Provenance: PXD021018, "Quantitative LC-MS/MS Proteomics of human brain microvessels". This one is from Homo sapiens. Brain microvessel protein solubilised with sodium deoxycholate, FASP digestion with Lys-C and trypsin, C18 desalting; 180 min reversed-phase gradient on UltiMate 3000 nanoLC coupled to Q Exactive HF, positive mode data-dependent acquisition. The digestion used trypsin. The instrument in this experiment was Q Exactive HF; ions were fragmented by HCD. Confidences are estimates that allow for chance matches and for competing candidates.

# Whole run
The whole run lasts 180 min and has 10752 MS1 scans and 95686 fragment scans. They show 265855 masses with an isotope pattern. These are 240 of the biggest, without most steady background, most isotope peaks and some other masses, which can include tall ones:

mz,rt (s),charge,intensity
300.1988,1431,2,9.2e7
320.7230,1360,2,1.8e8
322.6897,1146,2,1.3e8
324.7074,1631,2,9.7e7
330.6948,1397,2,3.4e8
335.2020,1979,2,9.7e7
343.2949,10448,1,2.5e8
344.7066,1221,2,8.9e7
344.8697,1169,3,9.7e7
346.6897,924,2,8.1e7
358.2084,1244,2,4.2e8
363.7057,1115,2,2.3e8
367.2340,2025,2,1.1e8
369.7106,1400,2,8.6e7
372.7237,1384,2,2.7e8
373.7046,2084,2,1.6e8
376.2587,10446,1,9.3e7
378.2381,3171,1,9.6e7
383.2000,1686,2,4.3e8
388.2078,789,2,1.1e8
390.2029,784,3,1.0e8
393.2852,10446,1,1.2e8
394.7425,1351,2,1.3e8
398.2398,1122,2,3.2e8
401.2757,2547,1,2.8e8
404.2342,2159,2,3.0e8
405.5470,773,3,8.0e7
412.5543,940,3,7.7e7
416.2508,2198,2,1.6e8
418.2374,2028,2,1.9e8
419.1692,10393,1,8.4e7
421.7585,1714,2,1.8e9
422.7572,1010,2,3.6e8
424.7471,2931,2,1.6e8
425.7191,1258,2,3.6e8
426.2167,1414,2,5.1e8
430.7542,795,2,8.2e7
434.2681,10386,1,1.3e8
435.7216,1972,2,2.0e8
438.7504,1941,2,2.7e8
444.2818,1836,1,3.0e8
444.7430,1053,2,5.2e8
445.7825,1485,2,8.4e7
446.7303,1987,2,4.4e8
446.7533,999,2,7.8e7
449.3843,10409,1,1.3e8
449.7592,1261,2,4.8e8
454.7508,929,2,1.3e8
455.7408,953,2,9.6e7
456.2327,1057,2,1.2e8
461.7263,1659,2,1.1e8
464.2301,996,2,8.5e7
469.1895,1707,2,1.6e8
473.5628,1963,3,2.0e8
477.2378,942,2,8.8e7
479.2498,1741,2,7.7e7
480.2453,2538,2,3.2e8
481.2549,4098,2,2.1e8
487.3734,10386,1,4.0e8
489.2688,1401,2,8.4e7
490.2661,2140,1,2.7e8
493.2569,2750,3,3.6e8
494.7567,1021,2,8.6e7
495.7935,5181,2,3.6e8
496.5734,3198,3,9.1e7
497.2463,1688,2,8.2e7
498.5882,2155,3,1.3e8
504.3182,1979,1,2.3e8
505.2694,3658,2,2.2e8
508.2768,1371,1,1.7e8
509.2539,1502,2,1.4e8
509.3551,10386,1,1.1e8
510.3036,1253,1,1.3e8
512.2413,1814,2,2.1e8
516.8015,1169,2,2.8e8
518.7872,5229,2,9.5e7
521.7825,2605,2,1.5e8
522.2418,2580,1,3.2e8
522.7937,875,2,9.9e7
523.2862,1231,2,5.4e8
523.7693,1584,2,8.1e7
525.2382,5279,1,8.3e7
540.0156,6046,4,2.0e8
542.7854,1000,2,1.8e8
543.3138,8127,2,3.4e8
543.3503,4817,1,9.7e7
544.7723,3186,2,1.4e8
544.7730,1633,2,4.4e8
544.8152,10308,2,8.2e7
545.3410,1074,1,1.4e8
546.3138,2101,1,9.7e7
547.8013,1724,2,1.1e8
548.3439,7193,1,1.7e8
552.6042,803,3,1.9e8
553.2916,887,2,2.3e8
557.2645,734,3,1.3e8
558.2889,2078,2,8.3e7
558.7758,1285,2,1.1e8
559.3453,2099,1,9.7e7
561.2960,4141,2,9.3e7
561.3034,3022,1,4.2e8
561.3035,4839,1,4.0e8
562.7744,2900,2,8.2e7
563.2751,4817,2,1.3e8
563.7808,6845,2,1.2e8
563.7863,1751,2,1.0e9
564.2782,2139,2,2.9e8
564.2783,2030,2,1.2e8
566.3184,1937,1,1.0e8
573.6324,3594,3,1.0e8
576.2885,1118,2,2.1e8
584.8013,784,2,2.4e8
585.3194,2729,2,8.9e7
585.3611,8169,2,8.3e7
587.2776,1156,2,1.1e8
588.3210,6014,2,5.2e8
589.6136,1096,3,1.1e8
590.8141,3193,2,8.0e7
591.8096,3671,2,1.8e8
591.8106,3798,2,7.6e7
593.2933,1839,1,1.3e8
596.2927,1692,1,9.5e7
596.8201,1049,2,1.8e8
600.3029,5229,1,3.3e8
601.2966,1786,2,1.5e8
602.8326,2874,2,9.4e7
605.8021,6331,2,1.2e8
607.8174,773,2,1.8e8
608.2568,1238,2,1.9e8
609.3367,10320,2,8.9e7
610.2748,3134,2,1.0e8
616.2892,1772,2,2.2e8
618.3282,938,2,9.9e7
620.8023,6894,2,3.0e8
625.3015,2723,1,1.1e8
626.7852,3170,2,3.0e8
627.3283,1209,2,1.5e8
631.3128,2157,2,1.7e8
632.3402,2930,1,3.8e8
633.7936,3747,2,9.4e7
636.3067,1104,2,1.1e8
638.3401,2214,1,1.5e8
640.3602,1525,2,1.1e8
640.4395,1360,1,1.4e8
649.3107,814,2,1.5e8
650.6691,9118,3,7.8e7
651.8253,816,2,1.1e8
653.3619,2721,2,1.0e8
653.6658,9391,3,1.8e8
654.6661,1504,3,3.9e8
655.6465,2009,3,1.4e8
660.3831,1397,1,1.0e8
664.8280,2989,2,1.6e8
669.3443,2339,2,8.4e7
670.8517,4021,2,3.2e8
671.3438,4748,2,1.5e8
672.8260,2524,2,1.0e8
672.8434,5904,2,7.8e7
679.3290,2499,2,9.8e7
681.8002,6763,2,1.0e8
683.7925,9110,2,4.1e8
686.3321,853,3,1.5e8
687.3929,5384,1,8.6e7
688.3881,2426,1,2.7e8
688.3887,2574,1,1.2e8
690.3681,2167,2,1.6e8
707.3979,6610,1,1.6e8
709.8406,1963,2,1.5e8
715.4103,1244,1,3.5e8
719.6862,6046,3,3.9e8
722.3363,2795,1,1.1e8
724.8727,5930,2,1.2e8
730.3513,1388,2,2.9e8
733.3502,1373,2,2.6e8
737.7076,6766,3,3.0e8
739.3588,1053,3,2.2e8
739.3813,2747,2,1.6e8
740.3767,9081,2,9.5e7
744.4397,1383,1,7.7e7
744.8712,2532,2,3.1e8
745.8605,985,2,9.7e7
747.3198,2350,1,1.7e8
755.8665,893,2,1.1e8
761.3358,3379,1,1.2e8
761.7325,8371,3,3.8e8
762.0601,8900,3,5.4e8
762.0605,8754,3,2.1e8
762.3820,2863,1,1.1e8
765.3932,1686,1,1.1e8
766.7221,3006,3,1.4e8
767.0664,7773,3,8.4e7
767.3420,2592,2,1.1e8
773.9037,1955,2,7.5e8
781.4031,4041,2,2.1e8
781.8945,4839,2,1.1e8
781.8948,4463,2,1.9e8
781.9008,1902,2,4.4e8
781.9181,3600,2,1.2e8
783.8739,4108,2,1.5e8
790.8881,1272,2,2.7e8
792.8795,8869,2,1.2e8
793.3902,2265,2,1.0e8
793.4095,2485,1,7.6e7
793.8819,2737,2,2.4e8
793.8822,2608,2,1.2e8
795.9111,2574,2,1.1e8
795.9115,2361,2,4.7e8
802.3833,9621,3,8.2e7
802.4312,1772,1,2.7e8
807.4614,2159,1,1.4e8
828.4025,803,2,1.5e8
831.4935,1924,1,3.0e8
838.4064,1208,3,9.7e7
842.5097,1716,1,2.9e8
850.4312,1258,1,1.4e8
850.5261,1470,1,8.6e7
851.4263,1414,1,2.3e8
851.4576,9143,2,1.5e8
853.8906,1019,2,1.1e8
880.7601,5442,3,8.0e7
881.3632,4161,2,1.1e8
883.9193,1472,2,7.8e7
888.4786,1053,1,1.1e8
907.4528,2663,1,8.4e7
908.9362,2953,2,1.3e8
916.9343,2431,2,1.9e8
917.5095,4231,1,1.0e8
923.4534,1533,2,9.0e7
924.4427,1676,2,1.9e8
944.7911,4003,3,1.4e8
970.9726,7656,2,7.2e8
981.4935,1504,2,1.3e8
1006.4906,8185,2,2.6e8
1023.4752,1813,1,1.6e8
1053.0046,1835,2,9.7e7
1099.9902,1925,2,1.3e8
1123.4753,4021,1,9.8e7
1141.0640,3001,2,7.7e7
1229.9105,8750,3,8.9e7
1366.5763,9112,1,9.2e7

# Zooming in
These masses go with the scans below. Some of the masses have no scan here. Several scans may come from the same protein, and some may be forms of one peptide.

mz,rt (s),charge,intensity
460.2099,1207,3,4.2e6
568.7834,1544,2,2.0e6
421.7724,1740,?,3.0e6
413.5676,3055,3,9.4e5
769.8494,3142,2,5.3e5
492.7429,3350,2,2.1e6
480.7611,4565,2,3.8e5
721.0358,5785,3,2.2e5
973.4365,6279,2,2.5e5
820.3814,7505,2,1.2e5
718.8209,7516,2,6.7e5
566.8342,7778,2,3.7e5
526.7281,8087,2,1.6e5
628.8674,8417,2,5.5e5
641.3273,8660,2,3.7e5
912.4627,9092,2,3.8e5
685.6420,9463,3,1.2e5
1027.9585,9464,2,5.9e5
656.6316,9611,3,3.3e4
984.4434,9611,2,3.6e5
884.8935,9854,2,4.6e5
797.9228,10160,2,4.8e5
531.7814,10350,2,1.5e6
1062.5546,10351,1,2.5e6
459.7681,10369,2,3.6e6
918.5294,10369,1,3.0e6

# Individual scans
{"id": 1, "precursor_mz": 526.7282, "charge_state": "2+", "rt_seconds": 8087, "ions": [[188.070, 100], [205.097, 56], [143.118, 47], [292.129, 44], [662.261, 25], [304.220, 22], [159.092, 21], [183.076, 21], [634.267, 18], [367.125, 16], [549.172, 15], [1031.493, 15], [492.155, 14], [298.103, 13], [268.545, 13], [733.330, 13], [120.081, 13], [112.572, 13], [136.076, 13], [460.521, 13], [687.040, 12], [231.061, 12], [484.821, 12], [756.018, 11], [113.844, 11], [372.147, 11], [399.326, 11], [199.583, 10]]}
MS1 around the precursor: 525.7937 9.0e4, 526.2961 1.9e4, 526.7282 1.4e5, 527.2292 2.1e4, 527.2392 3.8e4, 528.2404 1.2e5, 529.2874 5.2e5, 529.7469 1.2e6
Call: FGSPADSWW, 0.40
From: ATP-dependent RNA helicase DHX30 (DHX30, Q7L2E3), if the peptide is right
Peak labels:
205.10: b(2)
292.13: b(3)
120.08: imm F
159.09: imm W

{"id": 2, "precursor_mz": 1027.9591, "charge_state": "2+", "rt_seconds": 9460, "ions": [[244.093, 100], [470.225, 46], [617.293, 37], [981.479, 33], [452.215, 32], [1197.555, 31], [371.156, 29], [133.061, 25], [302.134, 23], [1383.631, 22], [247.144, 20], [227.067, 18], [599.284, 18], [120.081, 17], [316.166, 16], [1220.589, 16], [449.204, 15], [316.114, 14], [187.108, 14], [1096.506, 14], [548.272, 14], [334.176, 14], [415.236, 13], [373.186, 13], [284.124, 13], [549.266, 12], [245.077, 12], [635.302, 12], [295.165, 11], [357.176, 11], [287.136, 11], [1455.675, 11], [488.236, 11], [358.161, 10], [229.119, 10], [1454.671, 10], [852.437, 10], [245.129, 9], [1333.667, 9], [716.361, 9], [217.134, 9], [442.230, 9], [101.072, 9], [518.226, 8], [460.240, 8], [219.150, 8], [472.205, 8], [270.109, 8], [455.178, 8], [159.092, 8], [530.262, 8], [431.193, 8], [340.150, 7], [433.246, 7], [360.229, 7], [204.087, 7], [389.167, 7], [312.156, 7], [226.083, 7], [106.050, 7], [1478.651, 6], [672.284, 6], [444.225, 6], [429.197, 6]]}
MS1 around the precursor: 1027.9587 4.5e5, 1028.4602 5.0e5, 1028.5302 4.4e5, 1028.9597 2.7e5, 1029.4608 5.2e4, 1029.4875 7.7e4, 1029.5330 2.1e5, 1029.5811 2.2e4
Call: DQLDEAWTDERFPFQAS, 0.99
From: Tensin-2 (TNS2, Q63HR2)
Peak labels:
106.05: y(1)
452.22: y(4)
549.27: y(5)
852.44: y(7)
981.48: y(8)
1096.51: y(9)
1197.56: y(10)
599.28: y(10) 2+
1383.63: y(11)
1454.67: y(12)
244.09: b(2)
357.18: b(3)
472.21: b(4)
672.28: b(6)
287.14: y(3)-H2O
226.08: b(2)-H2O
227.07: b(2)-NH3
340.15: b(3)-NH3
455.18: b(4)-NH3
217.13: int. FP-CO
229.12: int. LD
245.08: int. DE
245.13: int. FP
316.11: int. DEA
358.16: int. LDE
373.19: int. PFQ
429.20: int. LDEA
444.23: int. PFQA
101.07: imm Q
120.08: imm F
159.09: imm W
1455.68: y(12) M+1

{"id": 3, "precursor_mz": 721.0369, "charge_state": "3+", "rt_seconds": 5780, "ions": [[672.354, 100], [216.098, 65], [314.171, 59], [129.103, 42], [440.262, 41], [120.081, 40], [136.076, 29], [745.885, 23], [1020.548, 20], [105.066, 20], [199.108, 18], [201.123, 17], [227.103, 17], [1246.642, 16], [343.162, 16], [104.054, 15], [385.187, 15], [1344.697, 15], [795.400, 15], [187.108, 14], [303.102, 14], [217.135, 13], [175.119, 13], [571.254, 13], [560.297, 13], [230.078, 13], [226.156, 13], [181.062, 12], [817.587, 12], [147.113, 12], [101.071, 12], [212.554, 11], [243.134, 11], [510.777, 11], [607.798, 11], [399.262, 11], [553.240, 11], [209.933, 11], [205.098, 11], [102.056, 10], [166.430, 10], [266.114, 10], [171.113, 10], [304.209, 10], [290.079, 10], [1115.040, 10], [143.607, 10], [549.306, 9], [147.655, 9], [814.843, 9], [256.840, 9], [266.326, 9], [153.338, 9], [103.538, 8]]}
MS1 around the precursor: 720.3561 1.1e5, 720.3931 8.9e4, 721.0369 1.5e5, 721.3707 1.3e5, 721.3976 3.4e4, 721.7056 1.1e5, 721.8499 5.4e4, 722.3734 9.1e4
Call: SQLDNLFPPEPKPEEPPAR, 0.90
From: Semaphorin-3G (SEMA3G, Q9NS98)
Peak labels:
175.12: y(1)
440.26: y(4)
795.40: y(7)
1020.55: y(9)
510.78: y(9) 2+
1246.64: y(11)
672.35: y(12) 2+
745.89: y(13) 2+
216.10: b(2)
343.16: int. LDN
549.31: int. PPEPK
101.07: imm Q
102.06: imm E
120.08: imm F

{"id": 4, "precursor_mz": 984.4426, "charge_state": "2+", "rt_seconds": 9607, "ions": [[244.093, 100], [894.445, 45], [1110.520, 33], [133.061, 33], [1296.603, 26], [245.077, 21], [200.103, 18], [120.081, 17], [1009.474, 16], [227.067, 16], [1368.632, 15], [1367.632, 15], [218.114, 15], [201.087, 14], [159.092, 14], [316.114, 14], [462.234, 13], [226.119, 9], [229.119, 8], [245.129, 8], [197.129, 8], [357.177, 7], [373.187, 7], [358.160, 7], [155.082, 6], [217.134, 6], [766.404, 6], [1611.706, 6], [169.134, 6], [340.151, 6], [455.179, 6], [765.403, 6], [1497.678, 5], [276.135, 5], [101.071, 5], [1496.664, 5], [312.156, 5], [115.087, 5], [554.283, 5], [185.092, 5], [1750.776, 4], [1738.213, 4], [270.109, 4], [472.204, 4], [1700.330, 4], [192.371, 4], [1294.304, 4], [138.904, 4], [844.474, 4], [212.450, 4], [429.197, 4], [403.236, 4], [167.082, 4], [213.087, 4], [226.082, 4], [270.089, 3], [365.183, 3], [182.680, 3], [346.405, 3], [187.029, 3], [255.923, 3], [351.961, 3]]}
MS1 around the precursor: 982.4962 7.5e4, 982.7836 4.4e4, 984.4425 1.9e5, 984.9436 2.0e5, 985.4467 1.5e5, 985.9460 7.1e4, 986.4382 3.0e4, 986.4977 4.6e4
Compared with scan 2, this peptide measures about 87.03 Da lighter. Shared peaks include scan 2's b(2), b(3) and b(4). Shifted by that mass: scan 2's y(4) to 365.18 (y(3) here), y(5) to 462.23 (y(4) here), y(7) to 765.40 (y(6) here), y(8) to 894.45 (y(7) here), y(9) to 1009.47 (y(8) here).
Call: DQLDEAWTDERFPFQA, 0.99
From: Tensin-2 (TNS2, Q63HR2)
Peak labels:
218.11: y(2)
365.18: y(3)
462.23: y(4)
765.40: y(6)
894.45: y(7)
1009.47: y(8)
1110.52: y(9)
1296.60: y(10)
1367.63: y(11)
1611.71: y(13)
244.09: b(2)
357.18: b(3)
472.20: b(4)
1750.78: b(14)
200.10: y(2)-H2O
201.09: y(2)-NH3
226.08: b(2)-H2O
227.07: b(2)-NH3
340.15: b(3)-NH3
455.18: b(4)-NH3
217.13: int. FP-CO
229.12: int. LD
245.08: int. DE
245.13: int. FP
276.14: int. FQ
316.11: int. DEA
358.16: int. LDE
373.19: int. PFQ
429.20: int. LDEA
101.07: imm Q
120.08: imm F
159.09: imm W
1368.63: y(11) M+1

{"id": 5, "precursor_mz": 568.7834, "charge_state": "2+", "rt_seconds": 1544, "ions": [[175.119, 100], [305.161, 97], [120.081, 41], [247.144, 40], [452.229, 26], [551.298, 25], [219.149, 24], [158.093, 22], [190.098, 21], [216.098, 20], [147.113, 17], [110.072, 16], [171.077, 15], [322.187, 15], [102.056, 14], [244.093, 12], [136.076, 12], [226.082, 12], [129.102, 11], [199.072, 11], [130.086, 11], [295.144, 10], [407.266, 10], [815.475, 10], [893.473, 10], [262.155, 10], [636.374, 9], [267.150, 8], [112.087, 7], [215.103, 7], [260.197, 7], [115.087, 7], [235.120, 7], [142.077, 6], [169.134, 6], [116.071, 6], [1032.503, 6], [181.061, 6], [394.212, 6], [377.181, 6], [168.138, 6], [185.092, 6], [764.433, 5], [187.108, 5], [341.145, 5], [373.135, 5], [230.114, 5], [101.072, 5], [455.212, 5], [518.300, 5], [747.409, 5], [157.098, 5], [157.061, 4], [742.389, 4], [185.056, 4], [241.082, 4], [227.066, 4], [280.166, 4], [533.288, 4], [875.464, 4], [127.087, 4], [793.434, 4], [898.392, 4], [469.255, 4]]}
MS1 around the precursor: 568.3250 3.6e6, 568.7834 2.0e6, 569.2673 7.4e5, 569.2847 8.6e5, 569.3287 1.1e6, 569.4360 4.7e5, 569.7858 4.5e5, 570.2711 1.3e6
Call: NEEQTQFLK, 0.99
From: Very long-chain specific acyl-CoA dehydrogenase, mitochondrial (ACADVL, P49748)
Peak labels:
147.11: y(1)
260.20: y(2)
407.27: y(3)
636.37: y(5)
764.43: y(6)
893.47: y(7)
244.09: b(2)
373.14: b(3)
129.10: y(1)-H2O
130.09: y(1)-NH3
518.30: y(4)-NH3
747.41: y(6)-NH3
875.46: y(7)-H2O
226.08: b(2)-H2O
227.07: b(2)-NH3
216.10: a(2)
377.18: int. TQF
101.07: imm Q
102.06: imm E
120.08: imm F

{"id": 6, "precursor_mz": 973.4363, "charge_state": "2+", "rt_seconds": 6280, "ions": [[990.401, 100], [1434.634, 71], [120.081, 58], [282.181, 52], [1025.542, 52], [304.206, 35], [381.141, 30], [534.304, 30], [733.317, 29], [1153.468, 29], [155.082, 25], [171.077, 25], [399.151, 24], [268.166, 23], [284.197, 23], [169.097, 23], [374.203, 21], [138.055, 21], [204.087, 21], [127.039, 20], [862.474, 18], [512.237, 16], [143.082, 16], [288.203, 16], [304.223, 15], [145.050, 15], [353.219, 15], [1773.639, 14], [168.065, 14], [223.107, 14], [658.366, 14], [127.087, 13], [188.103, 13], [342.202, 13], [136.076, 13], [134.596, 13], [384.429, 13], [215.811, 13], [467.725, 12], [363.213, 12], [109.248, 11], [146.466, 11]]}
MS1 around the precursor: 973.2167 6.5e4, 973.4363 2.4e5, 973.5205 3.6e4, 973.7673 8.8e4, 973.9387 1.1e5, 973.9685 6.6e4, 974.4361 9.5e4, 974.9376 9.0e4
Call: EDPGLPALYPC[+57.0215]PAC[+57.0215]EEK, 0.90
From: Tensin-2 (TNS2, Q63HR2)
Peak labels:
733.32: y(6)
990.40: y(8)
1153.47: y(9)
1434.63: y(12)
399.15: b(4)
512.24: b(5)
381.14: b(4)-H2O
268.17: int. PGL
282.18: int. LPA
136.08: imm Y

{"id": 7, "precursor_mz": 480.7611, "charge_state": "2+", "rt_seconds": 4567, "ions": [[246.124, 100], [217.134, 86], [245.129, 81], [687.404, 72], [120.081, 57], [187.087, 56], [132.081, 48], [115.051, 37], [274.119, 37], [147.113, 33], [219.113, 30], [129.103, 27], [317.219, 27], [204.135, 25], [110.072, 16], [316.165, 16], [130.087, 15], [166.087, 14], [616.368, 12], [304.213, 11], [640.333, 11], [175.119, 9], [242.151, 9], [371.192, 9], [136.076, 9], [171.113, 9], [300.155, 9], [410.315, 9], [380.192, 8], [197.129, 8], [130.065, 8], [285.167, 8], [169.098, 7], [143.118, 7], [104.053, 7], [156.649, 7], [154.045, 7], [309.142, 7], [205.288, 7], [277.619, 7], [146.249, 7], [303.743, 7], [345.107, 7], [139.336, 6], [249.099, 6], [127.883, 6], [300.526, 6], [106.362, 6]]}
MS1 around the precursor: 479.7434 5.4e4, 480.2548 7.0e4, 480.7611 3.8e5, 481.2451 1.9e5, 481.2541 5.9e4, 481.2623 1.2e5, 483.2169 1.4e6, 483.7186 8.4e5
Call: SWAGLELGK, 0.99
From: Semaphorin-3G (SEMA3G, Q9NS98)
Peak labels:
147.11: y(1)
204.14: y(2)
317.22: y(3)
616.37: y(6)
687.40: y(7)
274.12: b(2)
129.10: y(1)-H2O
130.09: y(1)-NH3
246.12: a(2)
242.15: int. AGL
300.16: int. GLE
371.19: int. AGLE

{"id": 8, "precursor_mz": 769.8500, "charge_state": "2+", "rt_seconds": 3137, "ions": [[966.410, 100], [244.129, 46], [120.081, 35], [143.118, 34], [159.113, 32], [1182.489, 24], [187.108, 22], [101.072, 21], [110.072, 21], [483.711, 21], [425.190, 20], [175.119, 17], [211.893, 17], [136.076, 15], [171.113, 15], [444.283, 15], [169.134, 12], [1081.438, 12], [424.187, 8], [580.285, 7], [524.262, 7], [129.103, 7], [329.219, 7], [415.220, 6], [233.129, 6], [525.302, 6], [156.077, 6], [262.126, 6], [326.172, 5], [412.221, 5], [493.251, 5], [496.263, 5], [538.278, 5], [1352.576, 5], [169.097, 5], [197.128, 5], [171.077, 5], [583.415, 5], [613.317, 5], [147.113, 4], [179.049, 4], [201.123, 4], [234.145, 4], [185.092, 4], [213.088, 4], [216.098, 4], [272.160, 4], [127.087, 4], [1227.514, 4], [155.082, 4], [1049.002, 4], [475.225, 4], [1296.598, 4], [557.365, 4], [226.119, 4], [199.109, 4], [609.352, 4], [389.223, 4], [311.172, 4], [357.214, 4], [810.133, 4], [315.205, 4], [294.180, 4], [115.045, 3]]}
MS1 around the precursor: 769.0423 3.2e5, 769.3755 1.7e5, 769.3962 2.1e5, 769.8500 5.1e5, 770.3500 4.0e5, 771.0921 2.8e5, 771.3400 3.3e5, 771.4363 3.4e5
Call: SVGITDPC[+57.0215]ESGNFR, 0.99
From: Interleukin enhancer-binding factor 2 (ILF2, Q12905)
Peak labels:
175.12: y(1)
493.25: y(4)
580.29: y(5)
966.41: y(8)
483.71: y(8) 2+
1081.44: y(9)
1182.49: y(10)
187.11: b(2)
244.13: b(3)
357.21: b(4)
169.10: b(2)-H2O
226.12: b(3)-H2O
159.11: a(2)
329.22: a(4)
143.12: int. GI-CO
171.11: int. GI
185.09: int. DP-CO
213.09: int. DP
272.16: int. GIT
120.08: imm F

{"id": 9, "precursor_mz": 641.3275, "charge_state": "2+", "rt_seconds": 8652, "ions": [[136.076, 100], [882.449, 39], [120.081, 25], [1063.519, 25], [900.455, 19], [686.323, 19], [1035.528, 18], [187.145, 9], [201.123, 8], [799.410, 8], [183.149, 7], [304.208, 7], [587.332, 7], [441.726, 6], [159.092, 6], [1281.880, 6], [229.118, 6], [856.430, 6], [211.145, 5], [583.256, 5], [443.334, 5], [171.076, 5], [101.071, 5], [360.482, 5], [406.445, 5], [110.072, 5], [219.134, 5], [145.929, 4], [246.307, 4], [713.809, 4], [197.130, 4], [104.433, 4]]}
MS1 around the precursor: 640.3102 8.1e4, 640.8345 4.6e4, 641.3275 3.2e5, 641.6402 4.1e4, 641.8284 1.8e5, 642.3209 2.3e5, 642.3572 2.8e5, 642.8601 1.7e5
Call: RWDLDLTYVT, 0.85
From: Tensin-2 (TNS2, Q63HR2)
Peak labels:
219.13: y(2)
686.32: b(5)
799.41: b(6)
900.46: b(7)
1063.52: b(8)
201.12: y(2)-H2O
882.45: b(7)-H2O
441.73: b(7)-H2O 2+
1035.53: a(8)
229.12: int. DL
136.08: imm Y
159.09: imm W

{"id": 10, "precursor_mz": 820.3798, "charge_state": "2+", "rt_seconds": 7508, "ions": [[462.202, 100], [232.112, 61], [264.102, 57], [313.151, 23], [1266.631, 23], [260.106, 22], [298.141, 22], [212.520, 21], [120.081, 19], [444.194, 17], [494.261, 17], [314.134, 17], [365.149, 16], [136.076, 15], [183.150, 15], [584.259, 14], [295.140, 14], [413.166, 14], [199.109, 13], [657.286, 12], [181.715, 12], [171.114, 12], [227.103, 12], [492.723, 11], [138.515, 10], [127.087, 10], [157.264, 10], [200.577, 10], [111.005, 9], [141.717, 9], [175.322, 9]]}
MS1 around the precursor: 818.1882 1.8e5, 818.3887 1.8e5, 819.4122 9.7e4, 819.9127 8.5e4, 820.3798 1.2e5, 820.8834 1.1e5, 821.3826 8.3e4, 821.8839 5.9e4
Call: DPLEETPEAPVPTNM, 0.90
From: Tensin-2 (TNS2, Q63HR2)
Peak labels:
264.10: y(2)
365.15: y(3)
462.20: y(4)
584.26: b(5)
444.19: y(4)-H2O
295.14: int. PTN-H2O
298.14: int. PEA
313.15: int. PTN
494.26: int. PEAPV

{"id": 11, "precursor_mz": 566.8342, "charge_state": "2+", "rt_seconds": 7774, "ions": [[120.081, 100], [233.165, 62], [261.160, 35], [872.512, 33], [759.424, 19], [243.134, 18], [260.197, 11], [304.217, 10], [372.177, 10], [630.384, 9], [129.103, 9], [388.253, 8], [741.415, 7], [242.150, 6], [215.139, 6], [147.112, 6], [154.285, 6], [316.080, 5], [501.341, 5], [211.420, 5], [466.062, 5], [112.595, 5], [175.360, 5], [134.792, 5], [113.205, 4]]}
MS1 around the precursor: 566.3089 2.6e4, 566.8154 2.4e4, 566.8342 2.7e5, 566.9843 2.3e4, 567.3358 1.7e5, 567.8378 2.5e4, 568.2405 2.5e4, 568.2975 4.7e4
Call: LFLEEIQIK, 0.99
From: N-terminal kinase-like protein (SCYL1, Q96KG9)
Peak labels:
147.11: y(1)
260.20: y(2)
388.25: y(3)
501.34: y(4)
630.38: y(5)
759.42: y(6)
872.51: y(7)
261.16: b(2)
129.10: y(1)-H2O
741.42: y(6)-H2O
233.17: a(2)
215.14: int. LE-CO
242.15: int. IQ
243.13: int. LE
372.18: int. LEE
120.08: imm F

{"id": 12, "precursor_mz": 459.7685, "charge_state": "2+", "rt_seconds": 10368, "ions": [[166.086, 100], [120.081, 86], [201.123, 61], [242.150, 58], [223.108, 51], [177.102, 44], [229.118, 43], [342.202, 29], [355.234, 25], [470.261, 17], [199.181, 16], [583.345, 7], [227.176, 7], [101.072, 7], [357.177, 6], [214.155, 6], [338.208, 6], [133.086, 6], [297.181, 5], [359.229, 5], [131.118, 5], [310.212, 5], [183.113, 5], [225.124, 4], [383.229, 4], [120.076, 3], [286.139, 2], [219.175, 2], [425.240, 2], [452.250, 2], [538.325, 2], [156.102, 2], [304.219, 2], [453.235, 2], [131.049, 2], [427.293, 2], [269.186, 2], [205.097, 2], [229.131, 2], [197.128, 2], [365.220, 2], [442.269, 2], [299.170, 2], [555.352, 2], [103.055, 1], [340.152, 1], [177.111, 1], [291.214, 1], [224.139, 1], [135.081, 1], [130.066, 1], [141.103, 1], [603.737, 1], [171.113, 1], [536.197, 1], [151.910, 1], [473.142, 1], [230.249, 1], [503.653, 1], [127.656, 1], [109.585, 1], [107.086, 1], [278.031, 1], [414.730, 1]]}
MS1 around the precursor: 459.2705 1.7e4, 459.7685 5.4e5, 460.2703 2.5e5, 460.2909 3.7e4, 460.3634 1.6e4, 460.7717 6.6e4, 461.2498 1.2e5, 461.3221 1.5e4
Call: DILQLIGF, 0.98
From: Semaphorin-3G (SEMA3G, Q9NS98)
Peak labels:
166.09: y(1)
223.11: y(2)
229.12: b(2)
342.20: b(3)
470.26: b(4)
583.35: b(5)
205.10: y(2)-H2O
452.25: b(4)-H2O
453.24: b(4)-NH3
201.12: a(2)
442.27: a(4)
555.35: a(5)
171.11: int. IG
199.18: int. IL-CO
214.16: int. LQ-CO
227.18: int. IL
242.15: int. LQ
355.23: int. ILQ
101.07: imm Q
120.08: imm F

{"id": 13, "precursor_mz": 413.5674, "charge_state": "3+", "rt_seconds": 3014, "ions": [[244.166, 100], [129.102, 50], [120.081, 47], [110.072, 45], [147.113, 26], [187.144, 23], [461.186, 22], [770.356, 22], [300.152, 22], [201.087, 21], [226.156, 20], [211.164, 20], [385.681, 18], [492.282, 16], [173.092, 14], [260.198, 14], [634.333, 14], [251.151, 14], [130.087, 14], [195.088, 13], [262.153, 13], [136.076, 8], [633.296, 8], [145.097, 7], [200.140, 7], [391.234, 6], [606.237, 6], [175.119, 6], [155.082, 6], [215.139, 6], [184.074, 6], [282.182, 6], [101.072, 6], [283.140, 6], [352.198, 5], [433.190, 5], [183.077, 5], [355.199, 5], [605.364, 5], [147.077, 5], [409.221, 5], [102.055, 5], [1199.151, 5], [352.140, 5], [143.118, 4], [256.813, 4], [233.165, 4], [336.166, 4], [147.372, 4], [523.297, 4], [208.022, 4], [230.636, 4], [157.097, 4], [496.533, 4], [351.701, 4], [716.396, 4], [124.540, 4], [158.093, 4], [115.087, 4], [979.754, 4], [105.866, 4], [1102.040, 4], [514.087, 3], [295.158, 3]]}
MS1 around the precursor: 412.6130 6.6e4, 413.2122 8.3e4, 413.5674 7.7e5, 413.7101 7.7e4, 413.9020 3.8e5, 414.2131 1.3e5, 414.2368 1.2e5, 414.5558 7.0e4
Call: TIHGPQLTFPK, 0.99
From: Tensin-2 (TNS2, Q63HR2)
Peak labels:
147.11: y(1)
244.17: y(2)
391.23: y(3)
492.28: y(4)
605.36: y(5)
215.14: b(2)
352.20: b(3)
409.22: b(4)
634.33: b(6)
129.10: y(1)-H2O
130.09: y(1)-NH3
226.16: y(2)-H2O
716.40: y(6)-NH3
187.14: a(2)
155.08: int. GP
195.09: int. HG
251.15: int. IH
283.14: int. GPQ
101.07: imm Q
110.07: imm H
120.08: imm F

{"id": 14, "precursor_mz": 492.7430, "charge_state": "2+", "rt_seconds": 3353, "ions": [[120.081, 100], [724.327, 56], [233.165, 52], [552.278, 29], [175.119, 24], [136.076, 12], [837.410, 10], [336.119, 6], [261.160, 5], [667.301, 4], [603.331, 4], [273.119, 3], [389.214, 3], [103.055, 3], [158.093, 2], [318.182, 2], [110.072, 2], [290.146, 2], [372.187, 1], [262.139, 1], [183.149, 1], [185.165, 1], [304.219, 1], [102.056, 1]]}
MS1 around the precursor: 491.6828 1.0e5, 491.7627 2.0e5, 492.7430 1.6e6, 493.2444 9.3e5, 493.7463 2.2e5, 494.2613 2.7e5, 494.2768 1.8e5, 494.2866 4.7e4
Call: FLGDYVDR, 0.99
From: Protein phosphatase 3 catalytic subunit alpha (PPP3CA, Q08209) (or a close relative)
Peak labels:
175.12: y(1)
290.15: y(2)
389.21: y(3)
552.28: y(4)
667.30: y(5)
724.33: y(6)
837.41: y(7)
261.16: b(2)
318.18: b(3)
158.09: y(1)-NH3
273.12: y(2)-NH3
372.19: y(3)-NH3
233.17: a(2)
336.12: int. GDY
120.08: imm F
136.08: imm Y

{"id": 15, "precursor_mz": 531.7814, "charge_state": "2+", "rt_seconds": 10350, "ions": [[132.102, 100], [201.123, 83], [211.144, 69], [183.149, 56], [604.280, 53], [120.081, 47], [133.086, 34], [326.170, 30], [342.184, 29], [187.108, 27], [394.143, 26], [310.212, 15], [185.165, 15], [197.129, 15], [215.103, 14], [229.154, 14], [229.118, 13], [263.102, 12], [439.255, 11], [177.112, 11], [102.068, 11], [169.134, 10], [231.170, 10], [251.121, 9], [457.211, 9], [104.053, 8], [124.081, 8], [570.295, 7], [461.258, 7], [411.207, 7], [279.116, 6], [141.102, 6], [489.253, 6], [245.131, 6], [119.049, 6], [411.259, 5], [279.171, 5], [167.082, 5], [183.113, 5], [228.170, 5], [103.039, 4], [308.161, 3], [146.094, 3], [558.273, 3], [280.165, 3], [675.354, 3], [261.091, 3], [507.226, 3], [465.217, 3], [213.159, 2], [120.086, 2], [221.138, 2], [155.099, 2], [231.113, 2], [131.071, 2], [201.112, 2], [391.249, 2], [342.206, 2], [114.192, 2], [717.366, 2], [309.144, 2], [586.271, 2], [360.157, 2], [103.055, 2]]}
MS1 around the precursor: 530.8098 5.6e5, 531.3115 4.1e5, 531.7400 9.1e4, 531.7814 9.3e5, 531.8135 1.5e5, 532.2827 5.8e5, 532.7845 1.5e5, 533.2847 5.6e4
Call: DLPIMFDVL, 0.99
From: Transmembrane glycoprotein NMB (GPNMB, Q14956)
Peak labels:
132.10: y(1)
231.17: y(2)
229.12: b(2)
326.17: b(3)
439.26: b(4)
570.30: b(5)
717.37: b(6)
213.16: y(2)-H2O
308.16: b(3)-H2O
201.12: a(2)
411.26: a(4)
342.18: int. PIM
394.14: int. MFD
489.25: int. PIMF
507.23: int. IMFD
604.28: int. PIMFD
104.05: imm M
120.08: imm F

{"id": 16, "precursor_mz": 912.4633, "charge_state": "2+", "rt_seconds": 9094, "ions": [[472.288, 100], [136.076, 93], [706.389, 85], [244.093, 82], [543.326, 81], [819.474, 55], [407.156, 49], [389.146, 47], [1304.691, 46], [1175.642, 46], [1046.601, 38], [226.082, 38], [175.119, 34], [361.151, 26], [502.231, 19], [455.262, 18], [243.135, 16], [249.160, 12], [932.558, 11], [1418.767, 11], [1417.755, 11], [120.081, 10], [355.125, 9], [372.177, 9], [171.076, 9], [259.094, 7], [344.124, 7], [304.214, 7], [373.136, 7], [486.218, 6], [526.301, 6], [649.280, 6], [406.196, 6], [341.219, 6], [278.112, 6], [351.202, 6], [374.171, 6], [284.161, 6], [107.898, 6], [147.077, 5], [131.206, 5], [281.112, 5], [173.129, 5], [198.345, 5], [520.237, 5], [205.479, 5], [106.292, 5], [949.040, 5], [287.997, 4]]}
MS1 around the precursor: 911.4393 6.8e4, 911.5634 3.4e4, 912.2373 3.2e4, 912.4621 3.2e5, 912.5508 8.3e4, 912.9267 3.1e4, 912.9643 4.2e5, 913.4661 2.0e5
Call: ENYLEENLLYAPSLR, 0.99
From: ATP-dependent RNA helicase DHX30 (DHX30, Q7L2E3)
Peak labels:
175.12: y(1)
472.29: y(4)
543.33: y(5)
706.39: y(6)
819.47: y(7)
932.56: y(8)
1046.60: y(9)
1175.64: y(10)
1304.69: y(11)
244.09: b(2)
407.16: b(3)
520.24: b(4)
649.28: b(5)
455.26: y(4)-NH3
526.30: y(5)-NH3
226.08: b(2)-H2O
389.15: b(3)-H2O
502.23: b(4)-H2O
243.14: int. LE
259.09: int. EE
278.11: int. NY
341.22: int. NLL
355.13: int. EEN-H2O
372.18: int. LEE
373.14: int. EEN
406.20: int. YLE
486.22: int. LEEN
136.08: imm Y

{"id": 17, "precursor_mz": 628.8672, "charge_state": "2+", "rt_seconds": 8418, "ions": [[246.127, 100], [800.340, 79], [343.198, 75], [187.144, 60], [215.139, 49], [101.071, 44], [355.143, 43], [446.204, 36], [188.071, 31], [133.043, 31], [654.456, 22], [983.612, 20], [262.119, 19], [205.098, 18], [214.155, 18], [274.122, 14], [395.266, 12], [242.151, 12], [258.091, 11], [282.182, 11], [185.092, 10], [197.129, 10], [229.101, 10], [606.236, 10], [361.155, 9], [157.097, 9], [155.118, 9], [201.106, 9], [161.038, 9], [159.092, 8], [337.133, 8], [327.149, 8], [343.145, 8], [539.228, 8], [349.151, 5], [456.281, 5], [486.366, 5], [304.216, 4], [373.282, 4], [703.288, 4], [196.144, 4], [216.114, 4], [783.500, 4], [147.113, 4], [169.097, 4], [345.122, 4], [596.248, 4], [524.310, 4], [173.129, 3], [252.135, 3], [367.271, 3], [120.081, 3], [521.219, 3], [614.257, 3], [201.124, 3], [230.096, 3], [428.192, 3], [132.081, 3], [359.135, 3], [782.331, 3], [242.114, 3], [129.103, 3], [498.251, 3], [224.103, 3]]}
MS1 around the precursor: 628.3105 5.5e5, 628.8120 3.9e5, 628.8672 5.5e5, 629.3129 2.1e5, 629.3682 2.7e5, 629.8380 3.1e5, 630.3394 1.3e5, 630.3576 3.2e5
Call: C[+57.0215]ISLEPALLLK, 0.85
From: Tensin-2 (TNS2, Q63HR2)
Peak labels:
147.11: y(1)
373.28: y(3)
486.37: y(4)
654.46: y(6)
783.50: y(7)
983.61: y(9)
274.12: b(2)
361.16: b(3)
129.10: y(1)-H2O
343.15: b(3)-H2O
133.04: a(1)
246.13: a(2)
282.18: int. PAL
395.27: int. PALL

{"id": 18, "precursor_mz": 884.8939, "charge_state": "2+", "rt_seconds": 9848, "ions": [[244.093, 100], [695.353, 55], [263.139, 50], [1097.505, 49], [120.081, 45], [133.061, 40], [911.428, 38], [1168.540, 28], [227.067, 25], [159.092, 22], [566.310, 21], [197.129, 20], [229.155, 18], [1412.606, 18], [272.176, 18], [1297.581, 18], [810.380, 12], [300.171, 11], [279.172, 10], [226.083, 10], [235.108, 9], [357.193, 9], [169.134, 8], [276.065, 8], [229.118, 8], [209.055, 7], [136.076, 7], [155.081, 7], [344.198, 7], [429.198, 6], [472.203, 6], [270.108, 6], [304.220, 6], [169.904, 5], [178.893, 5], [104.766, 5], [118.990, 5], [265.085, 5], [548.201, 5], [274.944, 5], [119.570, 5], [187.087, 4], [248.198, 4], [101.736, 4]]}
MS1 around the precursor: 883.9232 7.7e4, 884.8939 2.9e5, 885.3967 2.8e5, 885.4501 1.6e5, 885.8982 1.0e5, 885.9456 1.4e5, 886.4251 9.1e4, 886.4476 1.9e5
Against scan 4, this peptide measures about 199.10 Da lighter. Shared peaks include scan 4's b(2) and b(4). Moved by the same mass: scan 4's y(4) to 263.14 (y(2) here), y(6) to 566.31 (y(4) here), y(7) to 695.35 (y(5) here), y(8) to 810.38 (y(6) here), y(9) to 911.43 (y(7) here).
Call: DQLDEAWTDERFPF, 0.99
From: Tensin-2 (TNS2, Q63HR2)
Peak labels:
263.14: y(2)
566.31: y(4)
695.35: y(5)
810.38: y(6)
911.43: y(7)
1097.51: y(8)
1168.54: y(9)
1297.58: y(10)
1412.61: y(11)
244.09: b(2)
472.20: b(4)
226.08: b(2)-H2O
227.07: b(2)-NH3
229.12: int. LD
429.20: int. LDEA
120.08: imm F
159.09: imm W

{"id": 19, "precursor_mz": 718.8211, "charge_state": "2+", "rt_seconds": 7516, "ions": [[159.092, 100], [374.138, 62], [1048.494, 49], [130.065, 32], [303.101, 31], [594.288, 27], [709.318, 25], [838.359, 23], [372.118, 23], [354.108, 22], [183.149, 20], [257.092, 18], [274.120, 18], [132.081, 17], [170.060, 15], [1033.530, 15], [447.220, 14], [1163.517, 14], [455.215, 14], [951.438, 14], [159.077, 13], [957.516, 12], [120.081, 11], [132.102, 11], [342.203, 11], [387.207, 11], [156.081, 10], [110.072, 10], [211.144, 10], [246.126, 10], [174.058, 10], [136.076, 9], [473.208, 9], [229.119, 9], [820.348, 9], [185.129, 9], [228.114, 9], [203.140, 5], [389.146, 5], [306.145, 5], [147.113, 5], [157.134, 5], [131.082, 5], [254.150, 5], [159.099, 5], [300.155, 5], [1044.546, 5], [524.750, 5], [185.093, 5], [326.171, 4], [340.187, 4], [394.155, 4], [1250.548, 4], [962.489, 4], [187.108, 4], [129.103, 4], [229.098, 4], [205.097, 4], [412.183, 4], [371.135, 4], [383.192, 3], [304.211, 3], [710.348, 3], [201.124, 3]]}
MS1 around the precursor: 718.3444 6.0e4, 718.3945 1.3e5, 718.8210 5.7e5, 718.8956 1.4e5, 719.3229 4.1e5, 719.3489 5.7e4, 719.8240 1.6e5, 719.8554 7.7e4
Call: WSDPLEDFGNEK, 0.99
From: Protein phosphatase 3 catalytic subunit alpha (PPP3CA, Q08209)
Peak labels:
147.11: y(1)
447.22: y(4)
594.29: y(5)
709.32: y(6)
838.36: y(7)
951.44: y(8)
1048.49: y(9)
524.75: y(9) 2+
1163.52: y(10)
1250.55: y(11)
274.12: b(2)
389.15: b(3)
129.10: y(1)-H2O
820.35: y(7)-H2O
371.14: b(3)-H2O
246.13: a(2)
326.17: int. DPL
340.19: int. PLE
455.22: int. DPLE
120.08: imm F
159.09: imm W

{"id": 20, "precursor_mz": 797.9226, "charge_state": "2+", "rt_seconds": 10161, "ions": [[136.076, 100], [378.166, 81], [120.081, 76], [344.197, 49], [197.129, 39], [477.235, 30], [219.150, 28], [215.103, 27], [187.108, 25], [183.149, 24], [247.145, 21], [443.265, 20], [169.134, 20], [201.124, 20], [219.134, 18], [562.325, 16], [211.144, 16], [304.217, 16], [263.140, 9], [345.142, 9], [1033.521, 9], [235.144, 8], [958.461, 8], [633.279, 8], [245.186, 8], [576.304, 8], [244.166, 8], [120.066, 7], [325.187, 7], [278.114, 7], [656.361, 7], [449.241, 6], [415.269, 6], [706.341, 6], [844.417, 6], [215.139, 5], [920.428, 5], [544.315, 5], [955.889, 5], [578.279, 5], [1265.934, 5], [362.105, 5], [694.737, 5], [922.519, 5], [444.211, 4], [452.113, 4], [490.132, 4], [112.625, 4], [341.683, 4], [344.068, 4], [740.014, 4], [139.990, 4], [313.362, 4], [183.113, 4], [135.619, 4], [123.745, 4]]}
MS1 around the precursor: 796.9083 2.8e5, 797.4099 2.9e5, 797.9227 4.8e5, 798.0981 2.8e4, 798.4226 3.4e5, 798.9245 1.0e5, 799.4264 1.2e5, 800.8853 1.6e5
Call: DVYVVTDQIPVFVT, 0.99
From: Transmembrane glycoprotein NMB (GPNMB, Q14956)
Peak labels:
120.07: y(1)
219.13: y(2)
562.33: y(5)
215.10: b(2)
378.17: b(3)
477.24: b(4)
576.30: b(5)
1033.52: b(9)
201.12: y(2)-H2O
544.32: y(5)-H2O
187.11: a(2)
449.24: a(4)
169.13: int. PV-CO
183.15: int. IP-CO
197.13: int. PV
211.14: int. IP
219.15: int. VF-CO
235.14: int. VY-CO
247.15: int. VF
263.14: int. VY
344.20: int. PVF
345.14: int. TDQ
443.27: int. PVFV
444.21: int. VTDQ
120.08: imm F
136.08: imm Y

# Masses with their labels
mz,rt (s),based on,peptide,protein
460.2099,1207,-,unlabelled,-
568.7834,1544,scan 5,NEEQTQFLK,ACADVL
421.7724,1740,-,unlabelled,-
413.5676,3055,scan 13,TIHGPQLTFPK,TNS2
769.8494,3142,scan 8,SVGITDPC[+57.0215]ESGNFR,ILF2
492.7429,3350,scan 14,FLGDYVDR,PPP3CA (or a close relative)
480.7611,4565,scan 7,SWAGLELGK,SEMA3G
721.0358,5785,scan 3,SQLDNLFPPEPKPEEPPAR,SEMA3G
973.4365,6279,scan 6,EDPGLPALYPC[+57.0215]PAC[+57.0215]EEK,TNS2
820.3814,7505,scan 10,DPLEETPEAPVPTNM,TNS2
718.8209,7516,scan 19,WSDPLEDFGNEK,PPP3CA
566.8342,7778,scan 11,LFLEEIQIK,SCYL1
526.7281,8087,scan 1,FGSPADSWW (only a guess),"DHX30, if the peptide is right"
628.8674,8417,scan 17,C[+57.0215]ISLEPALLLK,TNS2
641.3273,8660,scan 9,RWDLDLTYVT,TNS2
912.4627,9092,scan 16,ENYLEENLLYAPSLR,DHX30
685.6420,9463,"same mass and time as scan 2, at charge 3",DQLDEAWTDERFPFQAS,TNS2
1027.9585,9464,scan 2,DQLDEAWTDERFPFQAS,TNS2
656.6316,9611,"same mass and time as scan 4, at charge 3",DQLDEAWTDERFPFQA,TNS2
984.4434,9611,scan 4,DQLDEAWTDERFPFQA,TNS2
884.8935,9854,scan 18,DQLDEAWTDERFPF,TNS2
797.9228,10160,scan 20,DVYVVTDQIPVFVT,GPNMB
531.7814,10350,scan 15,DLPIMFDVL,GPNMB
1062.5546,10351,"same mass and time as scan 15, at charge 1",DLPIMFDVL,GPNMB
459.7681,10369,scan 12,DILQLIGF,SEMA3G
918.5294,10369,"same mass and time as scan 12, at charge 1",DILQLIGF,SEMA3G

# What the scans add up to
- Scans 2, 4, 6, 9, 10, 13, 17 and 18: 8 peptides of Tensin-2 (TNS2, Q63HR2). These scans cover residues 128-137, 351-361, 390-417, 680-696 and 1249-1263 of its 1409 residues.
- Scans 3, 7 and 12: 3 peptides of Semaphorin-3G (SEMA3G, Q9NS98). These scans cover residues 677-695, 709-716 and 754-762 of its 782 residues.
- Scans 14 and 19: 2 peptides of Protein phosphatase 3 catalytic subunit alpha (PPP3CA, Q08209). These scans cover residues 115-122 and 232-243 of its 521 residues. 1 of the peptides could also come from a close relative.
- Scans 15 and 20: 2 peptides of Transmembrane glycoprotein NMB (GPNMB, Q14956). These scans cover residues 228-241 and 258-266 of its 572 residues.